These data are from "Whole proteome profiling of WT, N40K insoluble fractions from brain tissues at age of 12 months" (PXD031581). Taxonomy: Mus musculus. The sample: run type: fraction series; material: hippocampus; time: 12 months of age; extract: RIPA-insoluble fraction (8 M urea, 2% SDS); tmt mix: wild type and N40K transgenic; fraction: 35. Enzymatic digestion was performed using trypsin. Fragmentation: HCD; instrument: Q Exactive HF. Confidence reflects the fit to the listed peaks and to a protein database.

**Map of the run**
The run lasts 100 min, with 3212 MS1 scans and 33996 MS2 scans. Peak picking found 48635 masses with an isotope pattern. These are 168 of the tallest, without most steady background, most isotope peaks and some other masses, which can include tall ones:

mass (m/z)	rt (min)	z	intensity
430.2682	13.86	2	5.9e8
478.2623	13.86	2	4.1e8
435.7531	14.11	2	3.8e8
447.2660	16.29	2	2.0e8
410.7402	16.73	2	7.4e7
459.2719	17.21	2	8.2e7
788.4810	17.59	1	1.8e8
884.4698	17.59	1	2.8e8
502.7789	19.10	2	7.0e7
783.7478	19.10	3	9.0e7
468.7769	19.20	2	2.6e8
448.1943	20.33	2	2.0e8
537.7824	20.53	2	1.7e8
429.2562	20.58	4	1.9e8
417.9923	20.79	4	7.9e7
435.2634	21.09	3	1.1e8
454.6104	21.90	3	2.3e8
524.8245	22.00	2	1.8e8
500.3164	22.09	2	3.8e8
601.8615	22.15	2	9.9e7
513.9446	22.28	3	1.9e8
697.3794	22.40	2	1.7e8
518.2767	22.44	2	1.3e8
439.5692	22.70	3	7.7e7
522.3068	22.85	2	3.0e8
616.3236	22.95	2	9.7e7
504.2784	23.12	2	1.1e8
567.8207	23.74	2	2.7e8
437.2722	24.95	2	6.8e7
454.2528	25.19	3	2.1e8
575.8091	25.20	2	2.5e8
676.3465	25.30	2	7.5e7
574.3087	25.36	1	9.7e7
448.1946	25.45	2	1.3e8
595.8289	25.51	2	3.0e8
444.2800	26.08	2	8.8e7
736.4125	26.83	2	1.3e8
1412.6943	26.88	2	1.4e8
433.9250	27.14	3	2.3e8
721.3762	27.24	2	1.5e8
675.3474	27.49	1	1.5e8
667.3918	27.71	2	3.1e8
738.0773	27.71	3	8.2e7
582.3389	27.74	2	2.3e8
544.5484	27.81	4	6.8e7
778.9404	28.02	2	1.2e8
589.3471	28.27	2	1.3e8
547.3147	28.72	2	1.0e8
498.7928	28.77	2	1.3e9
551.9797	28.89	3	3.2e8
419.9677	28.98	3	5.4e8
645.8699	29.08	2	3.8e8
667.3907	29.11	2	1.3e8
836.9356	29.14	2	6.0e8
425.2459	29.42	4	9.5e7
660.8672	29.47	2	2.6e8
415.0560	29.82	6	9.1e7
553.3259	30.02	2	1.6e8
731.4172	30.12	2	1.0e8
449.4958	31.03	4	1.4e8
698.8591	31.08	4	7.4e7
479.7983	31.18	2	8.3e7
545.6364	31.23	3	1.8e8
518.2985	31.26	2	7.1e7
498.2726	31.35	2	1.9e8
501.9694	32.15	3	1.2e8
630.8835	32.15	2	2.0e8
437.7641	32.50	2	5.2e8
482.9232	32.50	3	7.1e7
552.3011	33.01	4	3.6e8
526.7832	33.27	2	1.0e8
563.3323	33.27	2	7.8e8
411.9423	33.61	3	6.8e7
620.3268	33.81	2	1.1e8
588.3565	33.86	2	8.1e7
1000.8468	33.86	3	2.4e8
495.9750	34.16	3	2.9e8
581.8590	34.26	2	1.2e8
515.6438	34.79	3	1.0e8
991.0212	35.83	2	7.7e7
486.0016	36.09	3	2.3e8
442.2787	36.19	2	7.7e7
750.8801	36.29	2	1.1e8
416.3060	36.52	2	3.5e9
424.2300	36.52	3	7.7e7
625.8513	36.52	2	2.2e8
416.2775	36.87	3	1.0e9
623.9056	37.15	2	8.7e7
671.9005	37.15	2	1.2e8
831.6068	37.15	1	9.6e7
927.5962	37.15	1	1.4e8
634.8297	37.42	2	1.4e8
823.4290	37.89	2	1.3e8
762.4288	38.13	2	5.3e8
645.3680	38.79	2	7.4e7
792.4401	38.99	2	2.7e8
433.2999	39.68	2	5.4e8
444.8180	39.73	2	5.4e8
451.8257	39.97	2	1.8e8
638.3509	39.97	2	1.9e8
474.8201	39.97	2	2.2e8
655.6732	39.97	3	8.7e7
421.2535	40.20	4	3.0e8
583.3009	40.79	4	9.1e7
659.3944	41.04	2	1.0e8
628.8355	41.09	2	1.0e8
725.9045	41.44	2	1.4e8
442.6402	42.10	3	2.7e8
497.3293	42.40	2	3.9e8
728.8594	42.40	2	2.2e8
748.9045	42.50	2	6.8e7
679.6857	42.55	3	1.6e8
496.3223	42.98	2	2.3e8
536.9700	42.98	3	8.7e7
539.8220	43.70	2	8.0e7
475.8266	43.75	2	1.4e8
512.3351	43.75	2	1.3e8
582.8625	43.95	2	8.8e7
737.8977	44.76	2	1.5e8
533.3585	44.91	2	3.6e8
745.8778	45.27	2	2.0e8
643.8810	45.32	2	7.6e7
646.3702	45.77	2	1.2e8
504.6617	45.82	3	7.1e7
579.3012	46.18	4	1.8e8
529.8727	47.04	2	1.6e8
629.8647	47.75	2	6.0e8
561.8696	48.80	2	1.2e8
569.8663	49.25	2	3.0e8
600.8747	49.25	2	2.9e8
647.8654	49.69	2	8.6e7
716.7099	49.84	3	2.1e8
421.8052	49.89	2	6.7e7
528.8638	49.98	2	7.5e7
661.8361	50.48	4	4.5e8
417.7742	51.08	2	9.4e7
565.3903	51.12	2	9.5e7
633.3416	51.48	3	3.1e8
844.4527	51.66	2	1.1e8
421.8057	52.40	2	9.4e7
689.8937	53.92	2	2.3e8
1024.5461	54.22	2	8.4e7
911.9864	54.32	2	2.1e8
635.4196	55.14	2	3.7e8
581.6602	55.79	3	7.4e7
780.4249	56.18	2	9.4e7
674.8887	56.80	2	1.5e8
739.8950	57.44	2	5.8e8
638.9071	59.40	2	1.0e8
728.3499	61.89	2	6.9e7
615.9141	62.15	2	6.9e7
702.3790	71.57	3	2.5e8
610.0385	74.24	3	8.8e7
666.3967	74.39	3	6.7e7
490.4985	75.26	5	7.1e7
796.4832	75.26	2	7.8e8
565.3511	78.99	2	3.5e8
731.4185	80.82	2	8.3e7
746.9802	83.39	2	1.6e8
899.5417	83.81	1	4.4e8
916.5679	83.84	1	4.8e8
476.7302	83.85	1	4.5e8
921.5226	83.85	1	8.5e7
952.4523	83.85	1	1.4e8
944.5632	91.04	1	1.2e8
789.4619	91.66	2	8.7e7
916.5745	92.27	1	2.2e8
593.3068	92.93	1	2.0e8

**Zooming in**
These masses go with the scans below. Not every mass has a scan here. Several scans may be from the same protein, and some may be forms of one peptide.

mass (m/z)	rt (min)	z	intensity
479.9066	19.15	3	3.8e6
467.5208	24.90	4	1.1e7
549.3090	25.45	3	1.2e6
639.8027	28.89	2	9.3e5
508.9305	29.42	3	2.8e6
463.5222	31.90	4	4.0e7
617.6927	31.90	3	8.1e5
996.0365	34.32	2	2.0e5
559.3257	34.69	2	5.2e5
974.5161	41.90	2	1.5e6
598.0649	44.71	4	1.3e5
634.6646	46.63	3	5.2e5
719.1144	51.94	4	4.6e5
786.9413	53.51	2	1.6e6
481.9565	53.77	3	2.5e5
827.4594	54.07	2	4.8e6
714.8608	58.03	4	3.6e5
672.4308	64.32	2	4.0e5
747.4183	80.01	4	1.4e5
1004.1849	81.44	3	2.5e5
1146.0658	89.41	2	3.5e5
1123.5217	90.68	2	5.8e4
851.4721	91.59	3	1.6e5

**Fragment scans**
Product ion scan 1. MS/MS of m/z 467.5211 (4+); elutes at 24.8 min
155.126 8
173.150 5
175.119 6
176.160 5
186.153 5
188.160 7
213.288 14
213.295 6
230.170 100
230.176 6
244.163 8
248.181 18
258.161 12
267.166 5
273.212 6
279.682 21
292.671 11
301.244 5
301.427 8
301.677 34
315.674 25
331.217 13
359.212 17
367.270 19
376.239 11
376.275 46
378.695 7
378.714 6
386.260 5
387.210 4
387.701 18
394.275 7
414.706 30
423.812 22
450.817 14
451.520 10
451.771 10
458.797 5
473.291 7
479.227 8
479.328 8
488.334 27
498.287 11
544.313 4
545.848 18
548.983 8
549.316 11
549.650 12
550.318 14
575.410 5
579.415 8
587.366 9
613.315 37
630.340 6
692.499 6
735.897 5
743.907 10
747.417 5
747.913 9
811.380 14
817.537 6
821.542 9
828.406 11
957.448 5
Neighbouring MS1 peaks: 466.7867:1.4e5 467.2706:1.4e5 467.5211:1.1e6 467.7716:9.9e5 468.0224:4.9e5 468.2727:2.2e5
Leading candidate: [+229.1629]-ERDM[+15.9949]DELK[+229.1629]K[+229.1629] (near certain)
Source protein: Sodium/potassium-transporting ATPase subunit alpha-1 (Atp1a1, Q8VDN2)
Marked peaks:
- whole tag, 230.170
- y1, 376.275
- b3-NH3, 613.315
- y4²⁺, 488.334
- b3²⁺, 315.674
- y3²⁺, 423.812
- y2²⁺, 367.270
- y5²⁺, 545.848
- b1, 359.212
- a1, 331.217
- b2²⁺, 258.161
- b2-NH3, 498.287
- b5-CH4SO, 828.406
- precursor-CH4SO⁴⁺, 451.520
- precursor-CH4SO⁴⁺ 13C, 451.771
- y4-H2O²⁺, 479.328
- b3, 630.340
- b6-CH4SO, 957.448

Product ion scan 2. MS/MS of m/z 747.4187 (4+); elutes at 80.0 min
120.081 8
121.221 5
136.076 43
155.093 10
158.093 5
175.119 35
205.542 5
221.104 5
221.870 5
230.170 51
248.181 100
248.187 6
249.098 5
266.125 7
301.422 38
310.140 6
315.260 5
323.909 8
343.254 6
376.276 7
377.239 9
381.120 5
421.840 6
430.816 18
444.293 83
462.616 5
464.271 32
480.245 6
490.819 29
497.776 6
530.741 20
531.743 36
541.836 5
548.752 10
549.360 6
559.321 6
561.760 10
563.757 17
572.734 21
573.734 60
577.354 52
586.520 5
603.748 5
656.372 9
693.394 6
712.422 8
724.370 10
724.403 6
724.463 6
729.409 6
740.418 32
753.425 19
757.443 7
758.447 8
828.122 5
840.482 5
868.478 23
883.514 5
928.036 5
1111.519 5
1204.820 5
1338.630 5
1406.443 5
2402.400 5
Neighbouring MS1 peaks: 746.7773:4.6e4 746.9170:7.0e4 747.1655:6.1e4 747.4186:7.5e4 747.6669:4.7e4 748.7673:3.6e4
Leading candidate: no confident match

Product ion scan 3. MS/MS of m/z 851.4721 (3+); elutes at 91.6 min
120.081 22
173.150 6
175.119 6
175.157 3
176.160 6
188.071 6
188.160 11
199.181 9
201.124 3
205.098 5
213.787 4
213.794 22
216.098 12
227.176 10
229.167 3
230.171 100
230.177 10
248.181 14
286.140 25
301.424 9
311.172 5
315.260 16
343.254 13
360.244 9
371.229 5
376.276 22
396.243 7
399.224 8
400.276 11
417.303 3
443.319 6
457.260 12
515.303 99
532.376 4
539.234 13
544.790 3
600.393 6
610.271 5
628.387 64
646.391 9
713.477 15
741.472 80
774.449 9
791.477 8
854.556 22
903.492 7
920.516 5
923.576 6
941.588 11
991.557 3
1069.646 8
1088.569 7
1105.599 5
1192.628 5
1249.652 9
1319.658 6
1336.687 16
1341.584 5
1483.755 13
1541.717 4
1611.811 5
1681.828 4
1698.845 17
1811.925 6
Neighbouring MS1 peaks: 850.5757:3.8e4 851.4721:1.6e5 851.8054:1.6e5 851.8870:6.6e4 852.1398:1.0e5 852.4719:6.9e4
Leading candidate: [+229.1629]-LGDLLISQFSGSNAEQMRK[+229.1629] (near certain)
Source protein: Rho guanine nucleotide exchange factor 2 (Arhgef2, Q60875)
Marked peaks:
- whole tag, 230.171
- b3, 515.303
- b5, 741.472
- b4, 628.387
- int GDL, 286.140
- b6, 854.556
- y1, 376.276
- immonium F, 120.081
- y13, 1698.845
- a1, 315.260
- y10, 1336.687
- a5, 713.477
- y11, 1483.755
- b1, 343.254
- int SQ, 216.098
- b2, 400.276
- b7, 941.588
- int LL, 227.176
- y4-NH3, 774.449
- int LL-CO, 199.181
- y9, 1249.652
- y3-NH3, 646.391
- y4, 791.477
- int GDLL, 399.224
- b8, 1069.646
- y7-NH3, 1088.569
- y5-NH3, 903.492
- y4²⁺, 396.243
- b7-H2O, 923.576
- a4, 600.393
- y14, 1811.925
- y10-NH3, 1319.658
- y7, 1105.599
- y8, 1192.628
- y5, 920.516
- y12, 1611.811
- y13-NH3, 1681.828
- y2, 532.376
- int IS, 201.124
- y6, 991.557
- y7-NH3²⁺, 544.790

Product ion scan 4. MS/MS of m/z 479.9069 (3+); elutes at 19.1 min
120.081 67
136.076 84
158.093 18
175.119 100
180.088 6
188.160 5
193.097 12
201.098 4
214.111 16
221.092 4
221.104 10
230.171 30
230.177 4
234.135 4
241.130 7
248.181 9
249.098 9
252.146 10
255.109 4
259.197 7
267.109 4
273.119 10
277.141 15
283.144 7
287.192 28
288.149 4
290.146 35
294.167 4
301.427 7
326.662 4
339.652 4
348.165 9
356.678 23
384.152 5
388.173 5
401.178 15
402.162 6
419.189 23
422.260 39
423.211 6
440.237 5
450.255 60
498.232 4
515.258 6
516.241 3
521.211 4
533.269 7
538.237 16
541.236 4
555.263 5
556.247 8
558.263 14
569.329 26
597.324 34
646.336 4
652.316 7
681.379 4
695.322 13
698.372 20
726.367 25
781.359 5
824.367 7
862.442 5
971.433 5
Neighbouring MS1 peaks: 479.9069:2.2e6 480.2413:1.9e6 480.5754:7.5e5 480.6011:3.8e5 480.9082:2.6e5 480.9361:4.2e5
Leading candidate: [+229.1629]-GYFEHREDR (near certain)
Source protein: Heterogeneous nuclear ribonucleoprotein U-like protein 1 (Hnrnpul1, Q8VDM6)
Marked peaks:
- y1, 175.119
- immonium Y, 136.076
- immonium F, 120.081
- b2, 450.255
- a2, 422.260
- y2, 290.146
- b3, 597.324
- whole tag, 230.171
- b1, 287.192
- a3, 569.329
- b4, 726.367
- y5²⁺, 356.678
- y3, 419.189
- a4, 698.372
- y1-NH3, 158.093
- int HRED, 538.237
- y3-H2O, 401.178
- y4-NH3, 558.263
- y5-NH3, 695.322
- y2-NH3, 273.119
- y5-NH3²⁺, 348.165
- int EH-H2O, 249.098
- a1, 259.197
- y6-NH3, 824.367
- y3-NH3, 402.162
- b5-H2O²⁺, 423.211
- y7-NH3, 971.433
- y4²⁺, 288.149
- int HR, 294.167
- int EH, 267.109

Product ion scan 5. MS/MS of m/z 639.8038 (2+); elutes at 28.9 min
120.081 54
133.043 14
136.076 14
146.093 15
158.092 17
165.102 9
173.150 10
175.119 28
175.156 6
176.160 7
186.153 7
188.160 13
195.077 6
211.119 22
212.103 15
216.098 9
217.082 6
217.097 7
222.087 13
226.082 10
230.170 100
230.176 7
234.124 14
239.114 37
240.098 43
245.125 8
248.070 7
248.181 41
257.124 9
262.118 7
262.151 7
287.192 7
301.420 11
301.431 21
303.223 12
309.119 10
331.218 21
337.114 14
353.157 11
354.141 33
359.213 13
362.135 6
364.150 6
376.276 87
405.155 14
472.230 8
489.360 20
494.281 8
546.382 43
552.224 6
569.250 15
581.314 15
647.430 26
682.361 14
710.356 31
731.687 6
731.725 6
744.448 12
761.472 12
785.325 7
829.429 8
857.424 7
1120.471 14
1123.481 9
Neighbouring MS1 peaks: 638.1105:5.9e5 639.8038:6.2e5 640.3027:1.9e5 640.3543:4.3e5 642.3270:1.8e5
Leading candidate: [+229.1629]-TYSEFC[+57.0215]SR (near certain)
Source protein: Rho guanine nucleotide exchange factor 2 (Arhgef2, Q60875)
Marked peaks:
- whole tag, 230.170
- immonium F, 120.081
- b4, 710.356
- y1, 175.119
- b1, 331.218
- y1-NH3, 158.092
- y4, 569.250
- b3, 581.314
- immonium Y, 136.076
- y3-NH3, 405.155
- a4, 682.361
- immonium C(cam), 133.043
- a1, 303.223
- y2-NH3, 245.125
- b2, 494.281
- a5, 829.429
- b5, 857.424
- y2, 262.151
- y6, 785.325
- int SEF, 364.150
- y4-NH3, 552.224

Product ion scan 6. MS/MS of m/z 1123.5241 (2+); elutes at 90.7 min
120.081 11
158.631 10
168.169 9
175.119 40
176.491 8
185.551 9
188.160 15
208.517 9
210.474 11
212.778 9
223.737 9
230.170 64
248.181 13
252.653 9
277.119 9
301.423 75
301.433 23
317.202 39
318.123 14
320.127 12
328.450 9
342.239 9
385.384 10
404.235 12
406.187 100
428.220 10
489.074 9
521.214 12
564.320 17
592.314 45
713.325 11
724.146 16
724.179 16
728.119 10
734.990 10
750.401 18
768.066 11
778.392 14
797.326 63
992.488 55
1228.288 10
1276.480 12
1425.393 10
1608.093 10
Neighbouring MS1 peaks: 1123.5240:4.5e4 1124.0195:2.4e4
Leading candidate: [+229.1629]-SSTSWVDITQDFEDAC[+57.0215]R (very likely)
Source protein: N-alpha-acetyltransferase 35, NatC auxiliary subunit (Naa35, Q6PHQ8)
Marked peaks:
- y3, 406.187
- whole tag, 230.170
- y6, 797.326
- b7, 992.488
- b4, 592.314
- y1, 175.119
- b1, 317.202
- a5, 750.401
- a4, 564.320
- b5, 778.392
- y2-NH3, 318.123
- b2, 404.235
- y4, 521.214
- immonium F, 120.081
- int FE, 277.119

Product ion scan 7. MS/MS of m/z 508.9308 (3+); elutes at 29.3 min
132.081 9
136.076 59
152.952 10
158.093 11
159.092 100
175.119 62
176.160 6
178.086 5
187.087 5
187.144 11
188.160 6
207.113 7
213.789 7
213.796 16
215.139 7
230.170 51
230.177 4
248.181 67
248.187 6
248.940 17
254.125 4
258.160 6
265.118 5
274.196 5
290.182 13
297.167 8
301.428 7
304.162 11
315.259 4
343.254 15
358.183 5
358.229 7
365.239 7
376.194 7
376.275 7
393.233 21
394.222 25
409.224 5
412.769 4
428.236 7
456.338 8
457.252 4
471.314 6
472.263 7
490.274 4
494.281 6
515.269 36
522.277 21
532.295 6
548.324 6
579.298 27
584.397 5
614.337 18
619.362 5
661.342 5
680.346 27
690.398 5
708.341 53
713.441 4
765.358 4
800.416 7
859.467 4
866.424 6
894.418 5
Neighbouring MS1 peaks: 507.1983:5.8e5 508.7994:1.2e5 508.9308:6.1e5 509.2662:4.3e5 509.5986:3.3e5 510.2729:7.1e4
Leading candidate: [+229.1629]-YEGEWVSNRR (near certain)
Source protein: Junctophilin-3 (Jph3, Q9ET77)
Marked peaks:
- immonium W, 159.092
- y1, 175.119
- immonium Y, 136.076
- b4, 708.341
- whole tag, 230.170
- y4-NH3, 515.269
- b3, 579.298
- a4, 680.346
- b1, 393.233
- b2, 522.277
- y5-NH3, 614.337
- y1-NH3, 158.093
- y3-NH3, 428.236
- a1, 365.239
- y6-NH3, 800.416
- a5, 866.424
- y4, 532.295
- a2, 494.281
- b5, 894.418
- int SNR, 358.183
- y6²⁺, 409.224
- int VSNR, 457.252

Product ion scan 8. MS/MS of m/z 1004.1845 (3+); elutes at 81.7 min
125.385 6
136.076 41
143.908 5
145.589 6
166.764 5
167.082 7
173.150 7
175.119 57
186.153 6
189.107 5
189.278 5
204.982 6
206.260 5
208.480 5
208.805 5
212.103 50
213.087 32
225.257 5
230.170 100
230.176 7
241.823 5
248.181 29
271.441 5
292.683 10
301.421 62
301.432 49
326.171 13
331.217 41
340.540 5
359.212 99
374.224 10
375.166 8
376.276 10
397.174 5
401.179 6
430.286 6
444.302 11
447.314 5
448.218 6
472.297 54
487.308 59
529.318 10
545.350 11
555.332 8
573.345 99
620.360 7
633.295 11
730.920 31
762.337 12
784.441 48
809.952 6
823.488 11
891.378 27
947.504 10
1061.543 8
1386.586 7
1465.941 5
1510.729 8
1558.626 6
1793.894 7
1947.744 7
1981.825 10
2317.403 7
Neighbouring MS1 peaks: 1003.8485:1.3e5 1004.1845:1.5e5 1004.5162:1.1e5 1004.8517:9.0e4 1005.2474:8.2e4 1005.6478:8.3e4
Leading candidate: [+229.1629]-ELTPNYNPDIIFK[+229.1629]DEENTGADR via the M+1 peak (near certain)
Source protein: Sonic hedgehog protein (Shh, Q62226) (or a close relative)
Marked peaks:
- whole tag, 230.170
- b1, 359.212
- b3, 573.345
- y1, 175.119
- b2, 472.297
- int PN, 212.103
- b5, 784.441
- a1, 331.217
- immonium Y, 136.076
- int PD, 213.087
- y8, 891.378
- int PDI, 326.171
- y7, 762.337
- a2, 444.302
- y6, 633.295
- a3, 545.350
- b6, 947.504
- b7, 1061.543
- y11, 1510.729
- int PNY, 375.166
- b3-H2O, 555.332
- int FK[+229.1629]D, 620.360
- y4-NH3, 401.179

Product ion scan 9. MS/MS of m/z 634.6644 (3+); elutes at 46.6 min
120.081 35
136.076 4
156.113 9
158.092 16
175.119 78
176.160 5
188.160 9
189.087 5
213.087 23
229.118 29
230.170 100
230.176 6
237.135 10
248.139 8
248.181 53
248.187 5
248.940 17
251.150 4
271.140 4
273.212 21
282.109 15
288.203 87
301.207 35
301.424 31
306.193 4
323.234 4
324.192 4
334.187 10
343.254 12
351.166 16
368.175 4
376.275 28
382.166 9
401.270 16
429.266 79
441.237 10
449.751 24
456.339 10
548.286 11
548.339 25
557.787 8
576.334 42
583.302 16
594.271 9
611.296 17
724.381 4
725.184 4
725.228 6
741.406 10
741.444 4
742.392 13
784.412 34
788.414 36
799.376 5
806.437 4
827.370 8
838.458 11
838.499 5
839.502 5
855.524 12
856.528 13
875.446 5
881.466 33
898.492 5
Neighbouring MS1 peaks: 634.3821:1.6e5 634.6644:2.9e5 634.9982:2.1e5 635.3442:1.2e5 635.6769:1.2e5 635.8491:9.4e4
Leading candidate: [+229.1629]-AQFPDSEPPRMELR (near certain)
Source protein: Breakpoint cluster region protein (Bcr, Q6PAJ1)
Marked peaks:
- whole tag, 230.170
- y2, 288.203
- b2, 429.266
- y1, 175.119
- b3, 576.334
- b5, 788.414
- b1, 301.207
- immonium F, 120.081
- y6-NH3, 784.412
- y7-NH3, 881.466
- a3, 548.339
- y7²⁺, 449.751
- int PD, 213.087
- a1, 273.212
- int PPRME, 611.296
- a2, 401.270
- y1-NH3, 158.092
- y4, 548.286
- y7-NH3²⁺, 441.237
- y9²⁺, 557.787
- b12-NH3²⁺, 799.376
- b6, 875.446
- y7, 898.492
- int PPRMEL, 724.381

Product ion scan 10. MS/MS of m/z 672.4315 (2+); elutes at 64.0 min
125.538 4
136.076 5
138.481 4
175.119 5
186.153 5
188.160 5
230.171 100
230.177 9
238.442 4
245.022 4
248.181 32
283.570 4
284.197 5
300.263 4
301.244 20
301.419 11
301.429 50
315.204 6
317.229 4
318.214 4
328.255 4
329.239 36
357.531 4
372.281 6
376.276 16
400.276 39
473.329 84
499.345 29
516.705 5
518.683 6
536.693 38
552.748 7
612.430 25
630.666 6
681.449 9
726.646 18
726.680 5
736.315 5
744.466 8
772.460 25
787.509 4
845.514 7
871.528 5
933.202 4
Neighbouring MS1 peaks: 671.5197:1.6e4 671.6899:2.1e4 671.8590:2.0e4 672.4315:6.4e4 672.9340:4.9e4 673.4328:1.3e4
Leading candidate: [+229.1629]-VAVLC[+57.0215]VPK[+229.1629] (near certain)
Source protein: FAST kinase domain-containing protein 2, mitochondrial (Fastkd2, Q922E6)
Marked peaks:
- whole tag, 230.171
- y2, 473.329
- b2, 400.276
- b1, 329.239
- b3, 499.345
- b5, 772.460
- b4, 612.430
- a1, 301.244
- y1, 376.276
- a5, 744.466
- y5, 845.514
- a2, 372.281
- b6, 871.528
- int AVL, 284.197

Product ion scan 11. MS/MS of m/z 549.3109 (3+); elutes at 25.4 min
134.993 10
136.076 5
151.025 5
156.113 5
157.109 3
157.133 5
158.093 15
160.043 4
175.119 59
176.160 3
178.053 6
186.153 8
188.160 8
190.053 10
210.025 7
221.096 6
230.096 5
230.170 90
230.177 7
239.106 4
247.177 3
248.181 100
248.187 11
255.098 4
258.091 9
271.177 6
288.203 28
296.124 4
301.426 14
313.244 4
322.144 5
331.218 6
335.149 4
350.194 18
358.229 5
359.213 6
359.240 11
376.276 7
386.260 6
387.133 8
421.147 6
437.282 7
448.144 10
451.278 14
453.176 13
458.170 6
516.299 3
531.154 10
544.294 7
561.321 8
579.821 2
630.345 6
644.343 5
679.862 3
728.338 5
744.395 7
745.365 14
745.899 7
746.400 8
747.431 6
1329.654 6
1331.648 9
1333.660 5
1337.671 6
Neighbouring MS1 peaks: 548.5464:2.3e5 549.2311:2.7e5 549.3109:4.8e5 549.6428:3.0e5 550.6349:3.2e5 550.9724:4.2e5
Leading candidate: [+229.1629]-EGQK[+229.1629]PC[+57.0215]EALR (near certain)
Source protein: Calcium/calmodulin-dependent protein kinase kinase 2 (Camkk2, Q8C078)
Marked peaks:
- whole tag, 230.170
- y1, 175.119
- y2, 288.203
- y1-NH3, 158.093
- y6, 745.365
- b4²⁺, 451.278
- y3, 359.240
- int PC[+57.0215]E, 387.133
- b3, 544.294
- int K[+229.1629]PC[+57.0215]E, 744.395
- int PC[+57.0215]EA, 458.170
- b1, 359.213
- a1, 331.218
- y2-NH3, 271.177
- b7²⁺, 644.343
- y6-NH3, 728.338
- y1-H2O, 157.109
- b8²⁺, 679.862
- a3, 516.299
- b6²⁺, 579.821

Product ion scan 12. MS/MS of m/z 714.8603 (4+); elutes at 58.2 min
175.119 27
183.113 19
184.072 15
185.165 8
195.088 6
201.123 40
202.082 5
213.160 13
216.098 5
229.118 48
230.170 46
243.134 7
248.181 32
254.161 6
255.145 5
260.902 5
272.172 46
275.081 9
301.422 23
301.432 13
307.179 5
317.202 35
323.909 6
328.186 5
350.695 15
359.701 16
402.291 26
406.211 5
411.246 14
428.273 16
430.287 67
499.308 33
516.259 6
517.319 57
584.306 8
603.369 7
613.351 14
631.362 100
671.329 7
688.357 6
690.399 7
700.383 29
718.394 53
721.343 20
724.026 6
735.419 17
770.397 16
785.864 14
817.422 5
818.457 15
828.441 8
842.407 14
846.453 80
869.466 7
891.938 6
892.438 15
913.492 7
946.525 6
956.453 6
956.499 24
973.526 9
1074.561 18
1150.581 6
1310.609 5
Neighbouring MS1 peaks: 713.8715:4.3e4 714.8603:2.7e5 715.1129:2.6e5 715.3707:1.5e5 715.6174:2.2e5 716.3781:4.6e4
Leading candidate: [+229.1629]-SISNSQVEVLENC[+57.0215]GHSVVMERPR (very likely)
Source protein: Monoacylglycerol lipase ABHD6 (Abhd6, Q8R2Y0)
Marked peaks:
- b4, 631.362
- b6, 846.453
- b2, 430.287
- b3, 517.319
- b5, 718.394
- int VE, 229.118
- y2, 272.172
- whole tag, 230.170
- int IS, 201.123
- b1, 317.202
- b3-H2O, 499.308
- b5-H2O, 700.383
- y1, 175.119
- a2, 402.291
- y8-NH3, 956.499
- y12²⁺, 721.343
- int IS-H2O, 183.113
- b8, 1074.561
- y3, 428.273
- y6-NH3, 770.397
- a6, 818.457
- int SN-H2O, 184.072
- y13²⁺, 785.864
- b4-H2O, 613.351
- y14²⁺, 842.407
- y3-NH3, 411.246
- int VL, 213.160
- y8, 973.526
- int NC[+57.0215], 275.081
- b6-H2O, 828.441
- int VL-CO, 185.165
- y10²⁺, 584.306
- a5, 690.399
- y5-NH3, 671.329
- y7-NH3, 869.466
- a4, 603.369
- int LE, 243.134
- y5, 688.357
- int VMER, 516.259
- int GH, 195.088
- y15²⁺, 891.938
- y16²⁺, 956.453
- y2-H2O, 254.161
- int SQ, 216.098
- int SN, 202.082
- y2-NH3, 255.145
- y11-NH3, 1310.609
- int VEV, 328.186

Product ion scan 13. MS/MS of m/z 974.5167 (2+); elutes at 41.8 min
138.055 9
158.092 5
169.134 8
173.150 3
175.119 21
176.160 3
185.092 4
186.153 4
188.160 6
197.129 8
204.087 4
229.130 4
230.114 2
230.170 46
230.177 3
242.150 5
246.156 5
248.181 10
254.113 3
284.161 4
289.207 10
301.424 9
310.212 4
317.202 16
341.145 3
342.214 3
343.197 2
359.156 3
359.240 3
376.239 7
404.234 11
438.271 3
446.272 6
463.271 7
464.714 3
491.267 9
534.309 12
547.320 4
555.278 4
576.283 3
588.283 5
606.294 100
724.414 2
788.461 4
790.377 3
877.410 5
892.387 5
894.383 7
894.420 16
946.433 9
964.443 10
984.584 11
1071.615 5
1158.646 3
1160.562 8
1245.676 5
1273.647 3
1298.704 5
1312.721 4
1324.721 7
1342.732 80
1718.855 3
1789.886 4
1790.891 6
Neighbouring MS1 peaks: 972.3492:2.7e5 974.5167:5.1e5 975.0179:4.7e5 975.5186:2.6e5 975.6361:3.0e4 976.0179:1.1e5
Leading candidate: [+229.1629]-SSSDPSSSPVLQTSLAR (near certain)
Source protein: Importin-4 (Ipo4, Q8VI75)
Marked peaks:
- b4, 606.294
- y13, 1342.732
- whole tag, 230.170
- y1, 175.119
- b1, 317.202
- y9, 984.584
- b2, 404.234
- a1, 289.207
- b8, 964.443
- b3, 491.267
- b8-H2O, 946.433
- int PV, 197.129
- b10, 1160.562
- int PV-CO, 169.134
- a3, 463.271
- y13-H2O, 1324.721
- a2, 376.239
- y4, 446.272
- b4-H2O, 588.283
- y10, 1071.615
- y2, 246.156
- int LQ, 242.150
- y1-NH3, 158.092
- y12, 1245.676
- b7, 877.410
- int SPV, 284.161
- y7, 788.461
- int PS, 185.092
- int PVL, 310.212
- y2-NH3, 229.130
- y5, 547.320
- int PSSSPV, 555.278
- y3, 359.240
- int PSSS, 359.156
- y11, 1158.646
- b6, 790.377
- int PVLQ, 438.271
- b11, 1273.647
- y3-NH3, 342.214
- int QT, 230.114
- int LQT, 343.197

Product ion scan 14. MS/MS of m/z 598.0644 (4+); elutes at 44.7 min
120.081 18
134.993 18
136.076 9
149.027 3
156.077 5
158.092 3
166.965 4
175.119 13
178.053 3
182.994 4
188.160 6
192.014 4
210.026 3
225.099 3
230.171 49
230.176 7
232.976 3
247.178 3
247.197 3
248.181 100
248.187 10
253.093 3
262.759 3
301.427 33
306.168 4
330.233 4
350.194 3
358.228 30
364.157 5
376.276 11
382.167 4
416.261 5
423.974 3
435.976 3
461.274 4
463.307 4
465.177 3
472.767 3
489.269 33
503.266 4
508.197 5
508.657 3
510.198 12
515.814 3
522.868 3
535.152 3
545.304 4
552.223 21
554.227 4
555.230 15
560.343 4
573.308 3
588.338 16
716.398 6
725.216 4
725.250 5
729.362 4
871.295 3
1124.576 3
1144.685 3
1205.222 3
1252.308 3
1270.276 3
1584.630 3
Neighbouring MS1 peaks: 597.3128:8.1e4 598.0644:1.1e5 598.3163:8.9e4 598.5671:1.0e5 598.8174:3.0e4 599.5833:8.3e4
Leading candidate: [+229.1629]-QMVQEFDHDK[+229.1629]QEAVAR (very likely)
Source protein: Centrosomal protein of 152 kDa (Cep152, A2AUM9)
Marked peaks:
- whole tag, 230.171
- b2, 489.269
- b1, 358.228
- immonium F, 120.081
- b3, 588.338
- y1, 175.119
- b4, 716.398
- y4, 416.261
- a1, 330.233
- a2, 461.274
- y5, 545.304
- a3, 560.343
- y1-NH3, 158.092
- y7²⁺, 515.814

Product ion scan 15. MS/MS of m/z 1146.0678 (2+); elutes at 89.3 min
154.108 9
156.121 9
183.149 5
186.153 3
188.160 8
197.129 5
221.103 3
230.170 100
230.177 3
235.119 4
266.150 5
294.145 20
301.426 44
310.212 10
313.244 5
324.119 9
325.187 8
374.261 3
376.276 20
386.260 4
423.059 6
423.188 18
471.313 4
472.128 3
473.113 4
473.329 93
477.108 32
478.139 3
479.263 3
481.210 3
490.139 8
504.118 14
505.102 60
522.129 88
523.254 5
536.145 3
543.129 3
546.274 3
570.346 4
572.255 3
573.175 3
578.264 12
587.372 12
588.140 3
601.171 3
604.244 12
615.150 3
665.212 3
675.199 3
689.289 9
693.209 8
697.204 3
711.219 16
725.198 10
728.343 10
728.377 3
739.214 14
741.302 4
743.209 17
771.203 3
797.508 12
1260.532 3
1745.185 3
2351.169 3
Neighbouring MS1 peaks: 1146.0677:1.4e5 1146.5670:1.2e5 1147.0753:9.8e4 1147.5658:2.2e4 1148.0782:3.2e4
Leading candidate: unknown

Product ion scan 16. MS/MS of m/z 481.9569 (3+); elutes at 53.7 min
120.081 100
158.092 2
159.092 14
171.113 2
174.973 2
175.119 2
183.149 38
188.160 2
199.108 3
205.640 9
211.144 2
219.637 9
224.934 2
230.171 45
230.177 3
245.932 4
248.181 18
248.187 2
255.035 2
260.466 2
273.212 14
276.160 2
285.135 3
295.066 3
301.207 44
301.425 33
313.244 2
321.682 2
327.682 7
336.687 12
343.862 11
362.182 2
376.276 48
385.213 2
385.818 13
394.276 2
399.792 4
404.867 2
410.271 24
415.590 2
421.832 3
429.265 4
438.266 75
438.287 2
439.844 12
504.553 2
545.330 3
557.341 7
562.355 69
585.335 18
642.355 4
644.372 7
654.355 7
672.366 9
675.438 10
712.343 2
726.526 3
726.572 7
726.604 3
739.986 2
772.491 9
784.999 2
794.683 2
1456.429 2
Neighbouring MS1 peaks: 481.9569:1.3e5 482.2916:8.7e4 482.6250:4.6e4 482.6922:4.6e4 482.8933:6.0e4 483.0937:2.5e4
Leading candidate: [+229.1629]-AHFSPIWK[+229.1629] (near certain)
Source protein: Multimerin-2 (Mmrn2, A6H6E2)
Marked peaks:
- immonium F, 120.081
- b2, 438.266
- y2, 562.355
- y1, 376.276
- whole tag, 230.171
- b1, 301.207
- int PI-CO, 183.149
- a2, 410.271
- b3, 585.335
- a1, 273.212
- immonium W, 159.092
- b4²⁺, 336.687
- y3, 675.438
- b4, 672.366
- y4, 772.491
- b2²⁺, 219.637
- a3, 557.341
- b4-H2O²⁺, 327.682
- b4-H2O, 654.355
- a4, 644.372
- y2-NH3, 545.330
- int HF, 285.135
- int PI, 211.144
- b5²⁺, 385.213

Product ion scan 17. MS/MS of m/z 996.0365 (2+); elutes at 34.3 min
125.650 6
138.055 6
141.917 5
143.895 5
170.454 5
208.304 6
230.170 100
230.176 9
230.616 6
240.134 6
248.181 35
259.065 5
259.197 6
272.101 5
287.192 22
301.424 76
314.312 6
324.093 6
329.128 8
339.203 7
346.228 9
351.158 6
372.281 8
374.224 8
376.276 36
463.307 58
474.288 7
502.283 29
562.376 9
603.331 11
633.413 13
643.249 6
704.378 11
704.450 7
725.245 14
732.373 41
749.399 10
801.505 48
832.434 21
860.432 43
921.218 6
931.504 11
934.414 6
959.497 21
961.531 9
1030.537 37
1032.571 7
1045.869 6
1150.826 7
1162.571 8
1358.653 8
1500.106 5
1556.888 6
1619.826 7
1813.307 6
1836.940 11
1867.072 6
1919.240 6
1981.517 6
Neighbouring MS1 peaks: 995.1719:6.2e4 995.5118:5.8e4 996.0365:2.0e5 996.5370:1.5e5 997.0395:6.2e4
Leading candidate: [+229.1629]-GSQTEQVAC[+57.0215]PAAVSK[+229.1629] (near certain)
Source protein: Centrosomal protein of 152 kDa (Cep152, A2AUM9)
Marked peaks:
- whole tag, 230.170
- y2, 463.307
- y6, 801.505
- b6, 860.432
- b5, 732.373
- b8, 1030.537
- y1, 376.276
- b3, 502.283
- b1, 287.192
- b7, 959.497
- a6, 832.434
- y4, 633.413
- a5, 704.378
- a7, 931.504
- b4, 603.331
- y3, 562.376
- a2, 346.228
- y7, 961.531
- b2, 374.224
- int AC[+57.0215]P, 329.128
- b11, 1358.653
- y8, 1032.571
- y5, 704.450
- int PAAV, 339.203
- a3, 474.288
- int PAA, 240.134
- a1, 259.197

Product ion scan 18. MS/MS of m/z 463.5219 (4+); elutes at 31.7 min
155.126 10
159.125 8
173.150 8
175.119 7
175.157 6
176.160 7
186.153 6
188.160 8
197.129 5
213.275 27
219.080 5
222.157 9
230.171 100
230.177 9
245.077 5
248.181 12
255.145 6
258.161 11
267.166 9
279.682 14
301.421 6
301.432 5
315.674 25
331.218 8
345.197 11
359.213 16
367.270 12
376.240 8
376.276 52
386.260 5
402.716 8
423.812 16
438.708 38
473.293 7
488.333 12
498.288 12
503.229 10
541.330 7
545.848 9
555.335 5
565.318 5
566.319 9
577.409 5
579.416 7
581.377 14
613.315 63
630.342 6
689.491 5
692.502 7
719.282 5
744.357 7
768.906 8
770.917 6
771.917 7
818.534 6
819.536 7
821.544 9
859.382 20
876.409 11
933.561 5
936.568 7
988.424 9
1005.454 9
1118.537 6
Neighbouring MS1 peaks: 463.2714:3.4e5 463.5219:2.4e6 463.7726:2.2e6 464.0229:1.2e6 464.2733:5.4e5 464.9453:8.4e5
Against scan 1, this peptide measures about 16.00 Da lighter. The peaks in common include that scan's b2²⁺, b3, b3²⁺, y1, y2²⁺, y3²⁺, y4²⁺ and y5²⁺.
Leading candidate: [+229.1629]-ERDMDELK[+229.1629]K[+229.1629] (near certain)
Source protein: Sodium/potassium-transporting ATPase subunit alpha-1 (Atp1a1, Q8VDN2)
Marked peaks:
- whole tag, 230.171
- b3-NH3, 613.315
- y1, 376.276
- b5²⁺, 438.708
- b3²⁺, 315.674
- b5-NH3, 859.382
- b1, 359.213
- y3²⁺, 423.812
- y4²⁺, 488.333
- y2²⁺, 367.270
- y8³⁺, 498.288
- b5, 876.409
- b2²⁺, 258.161
- b6²⁺, 503.229
- b6, 1005.454
- y5²⁺, 545.848
- b6-NH3, 988.424
- a1, 331.218
- b4-NH3, 744.357
- b3, 630.342
- b7, 1118.537
- int DE, 245.077

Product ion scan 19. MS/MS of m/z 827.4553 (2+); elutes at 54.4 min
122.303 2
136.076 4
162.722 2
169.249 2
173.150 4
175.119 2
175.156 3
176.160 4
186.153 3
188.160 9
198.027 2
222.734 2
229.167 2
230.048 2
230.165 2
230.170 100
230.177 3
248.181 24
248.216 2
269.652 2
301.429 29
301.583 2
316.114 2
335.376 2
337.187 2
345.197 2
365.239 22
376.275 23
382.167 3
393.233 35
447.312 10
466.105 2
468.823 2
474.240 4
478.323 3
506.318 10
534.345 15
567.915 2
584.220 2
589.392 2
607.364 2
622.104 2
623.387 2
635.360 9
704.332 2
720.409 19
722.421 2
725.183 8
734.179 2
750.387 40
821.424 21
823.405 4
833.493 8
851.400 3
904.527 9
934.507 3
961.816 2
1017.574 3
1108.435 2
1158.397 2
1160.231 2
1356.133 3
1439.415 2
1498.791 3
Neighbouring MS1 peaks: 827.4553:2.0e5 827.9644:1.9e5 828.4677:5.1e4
Leading candidate: [+229.1629]-YIEDAIGESAK[+229.1629] (very likely)
Source protein: Vesicular glutamate transporter 1 (Slc17a7, Q3TXX4)
Marked peaks:
- whole tag, 230.170
- b4, 750.387
- b1, 393.233
- y1, 376.275
- a1, 365.239
- b5, 821.424
- y5, 720.409
- y3, 534.345
- b2, 506.318
- y2, 447.312
- y7, 904.527
- b3, 635.360
- y6, 833.493
- immonium Y, 136.076
- a2, 478.323
- b6, 934.507
- int EDA, 316.114
- a3, 607.364

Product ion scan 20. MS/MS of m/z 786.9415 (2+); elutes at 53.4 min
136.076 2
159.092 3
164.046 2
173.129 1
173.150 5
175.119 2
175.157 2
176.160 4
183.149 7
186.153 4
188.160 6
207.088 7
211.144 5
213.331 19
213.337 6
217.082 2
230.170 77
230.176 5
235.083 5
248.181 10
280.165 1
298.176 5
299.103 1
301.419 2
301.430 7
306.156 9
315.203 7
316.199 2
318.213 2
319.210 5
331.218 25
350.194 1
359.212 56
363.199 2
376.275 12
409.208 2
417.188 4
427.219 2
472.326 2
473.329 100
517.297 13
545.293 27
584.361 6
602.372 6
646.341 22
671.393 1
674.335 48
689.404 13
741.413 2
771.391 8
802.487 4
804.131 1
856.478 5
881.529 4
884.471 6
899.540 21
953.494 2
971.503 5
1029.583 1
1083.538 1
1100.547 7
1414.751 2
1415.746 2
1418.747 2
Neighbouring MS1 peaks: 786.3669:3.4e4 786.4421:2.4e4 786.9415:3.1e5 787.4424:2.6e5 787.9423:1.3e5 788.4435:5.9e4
Leading candidate: [+229.1629]-EWEPLSEPK[+229.1629] (near certain)
Source protein: Calcium/calmodulin-dependent protein kinase kinase 2 (Camkk2, Q8C078)
Marked peaks:
- y2, 473.329
- whole tag, 230.170
- b1, 359.212
- b3, 674.335
- b2, 545.293
- a1, 331.218
- a3, 646.341
- y6, 899.540
- a2, 517.297
- y4, 689.404
- y1, 376.275
- b4, 771.391
- b7, 1100.547
- int PL-CO, 183.149
- b5, 884.471
- y3, 602.372
- y3-H2O, 584.361
- b6, 971.503
- int PLS, 298.176
- int PL, 211.144
- a5, 856.478
- y6-H2O, 881.529
- y5, 802.487
- immonium W, 159.092
- b6-H2O, 953.494
- int EPLS, 427.219
- int SE, 217.082
- y4-H2O, 671.393
- int PLS-H2O, 280.165

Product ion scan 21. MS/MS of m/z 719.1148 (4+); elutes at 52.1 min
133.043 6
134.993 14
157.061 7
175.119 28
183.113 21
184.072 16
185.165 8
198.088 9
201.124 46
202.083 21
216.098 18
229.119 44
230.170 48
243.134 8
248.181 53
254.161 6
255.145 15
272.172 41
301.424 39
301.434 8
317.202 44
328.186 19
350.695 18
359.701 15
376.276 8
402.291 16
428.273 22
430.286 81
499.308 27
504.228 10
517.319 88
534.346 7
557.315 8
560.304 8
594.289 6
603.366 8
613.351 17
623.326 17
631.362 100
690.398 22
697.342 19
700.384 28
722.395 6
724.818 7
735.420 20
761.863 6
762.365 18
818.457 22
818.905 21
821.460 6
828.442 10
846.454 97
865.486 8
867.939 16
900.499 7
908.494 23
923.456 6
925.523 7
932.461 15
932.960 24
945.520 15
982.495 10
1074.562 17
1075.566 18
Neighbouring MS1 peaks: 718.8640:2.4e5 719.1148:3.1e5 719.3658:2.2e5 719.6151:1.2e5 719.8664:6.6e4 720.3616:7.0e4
Leading candidate: [+229.1629]-SISNSQVEVLENC[+57.0215]GHSVVM[+15.9949]ERPR via the M+1 peak (very likely) / [+229.1629]-SISNSQVEVLENC[+57.0215]GH[+15.9949]SVVMERPR via the M+1 peak (long shot)
The peaks do not settle the modification site.
Source protein: Monoacylglycerol lipase ABHD6 (Abhd6, Q8R2Y0)
Marked peaks (top candidate):
- b4, 631.362
- b6, 846.454
- b3, 517.319
- b2, 430.286
- whole tag, 230.170
- int IS, 201.124
- b1, 317.202
- int VE, 229.119
- y2, 272.172
- y1, 175.119
- b5-H2O, 700.384
- b3-H2O, 499.308
- a6, 818.457
- y3, 428.273
- int SN, 202.083
- int IS-H2O, 183.113
- int VEV, 328.186
- b8 13C, 1075.566
- int SQ, 216.098
- b8, 1074.562
- b4-H2O, 613.351
- a2, 402.291
- int SN-H2O, 184.072
- y2-NH3, 255.145
- b7, 945.520
- b6-H2O, 828.442
- int SQ-H2O, 198.088
- int LE, 243.134
- y4, 557.315
- a4, 603.366
- y8-CH4SO, 925.523
- immonium C(cam), 133.043
- y2-H2O, 254.161

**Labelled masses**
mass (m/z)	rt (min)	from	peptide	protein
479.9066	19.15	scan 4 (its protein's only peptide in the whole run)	[+229.1629]-GYFEHREDR	Hnrnpul1 (rests on one peptide)
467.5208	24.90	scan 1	[+229.1629]-ERDM[+15.9949]DELK[+229.1629]K[+229.1629]	Atp1a1
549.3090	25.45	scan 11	[+229.1629]-EGQK[+229.1629]PC[+57.0215]EALR	Camkk2
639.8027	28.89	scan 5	[+229.1629]-TYSEFC[+57.0215]SR	Arhgef2
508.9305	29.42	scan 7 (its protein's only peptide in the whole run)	[+229.1629]-YEGEWVSNRR	Jph3 (rests on one peptide)
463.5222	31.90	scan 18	[+229.1629]-ERDMDELK[+229.1629]K[+229.1629]	Atp1a1
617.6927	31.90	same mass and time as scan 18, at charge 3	[+229.1629]-ERDMDELK[+229.1629]K[+229.1629]	Atp1a1
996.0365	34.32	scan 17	[+229.1629]-GSQTEQVAC[+57.0215]PAAVSK[+229.1629]	Cep152
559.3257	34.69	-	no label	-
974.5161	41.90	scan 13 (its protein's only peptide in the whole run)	[+229.1629]-SSSDPSSSPVLQTSLAR	Ipo4 (rests on one peptide)
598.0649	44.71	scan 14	[+229.1629]-QMVQEFDHDK[+229.1629]QEAVAR	Cep152
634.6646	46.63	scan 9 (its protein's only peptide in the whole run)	[+229.1629]-AQFPDSEPPRMELR	Bcr (rests on one peptide)
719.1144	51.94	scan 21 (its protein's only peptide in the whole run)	[+229.1629]-SISNSQVEVLENC[+57.0215]GHSVVM[+15.9949]ERPR via the M+1 peak (site uncertain)	Abhd6 (rests on one peptide)
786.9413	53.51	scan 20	[+229.1629]-EWEPLSEPK[+229.1629]	Camkk2
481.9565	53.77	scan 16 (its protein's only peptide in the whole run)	[+229.1629]-AHFSPIWK[+229.1629]	Mmrn2 (rests on one peptide)
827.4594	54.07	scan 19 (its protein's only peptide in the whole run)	[+229.1629]-YIEDAIGESAK[+229.1629]	Slc17a7 (rests on one peptide)
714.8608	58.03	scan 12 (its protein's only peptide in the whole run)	[+229.1629]-SISNSQVEVLENC[+57.0215]GHSVVMERPR	Abhd6 (rests on one peptide)
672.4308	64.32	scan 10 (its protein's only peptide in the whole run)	[+229.1629]-VAVLC[+57.0215]VPK[+229.1629]	Fastkd2 (rests on one peptide)
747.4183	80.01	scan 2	no label	-
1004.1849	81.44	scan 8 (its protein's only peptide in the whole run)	[+229.1629]-ELTPNYNPDIIFK[+229.1629]DEENTGADR via the M+1 peak	Shh (or a close relative) (rests on one peptide)
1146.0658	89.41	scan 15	no label	-
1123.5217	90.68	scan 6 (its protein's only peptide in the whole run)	[+229.1629]-SSTSWVDITQDFEDAC[+57.0215]R	Naa35 (rests on one peptide)
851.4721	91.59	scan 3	[+229.1629]-LGDLLISQFSGSNAEQMRK[+229.1629]	Arhgef2

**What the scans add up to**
- Scans 3 and 5: 2 peptides of Rho guanine nucleotide exchange factor 2 (Arhgef2, Q60875). These scans cover residues 319-345 of its 985 residues.
- Scans 11 and 20: 2 peptides of Calcium/calmodulin-dependent protein kinase kinase 2 (Camkk2, Q8C078). These scans cover residues 28-37 and 524-532 of its 588 residues.
- Scans 14 and 17: 2 peptides of Centrosomal protein of 152 kDa (Cep152, A2AUM9). These scans cover residues 645-660 and 825-839 of its 1736 residues.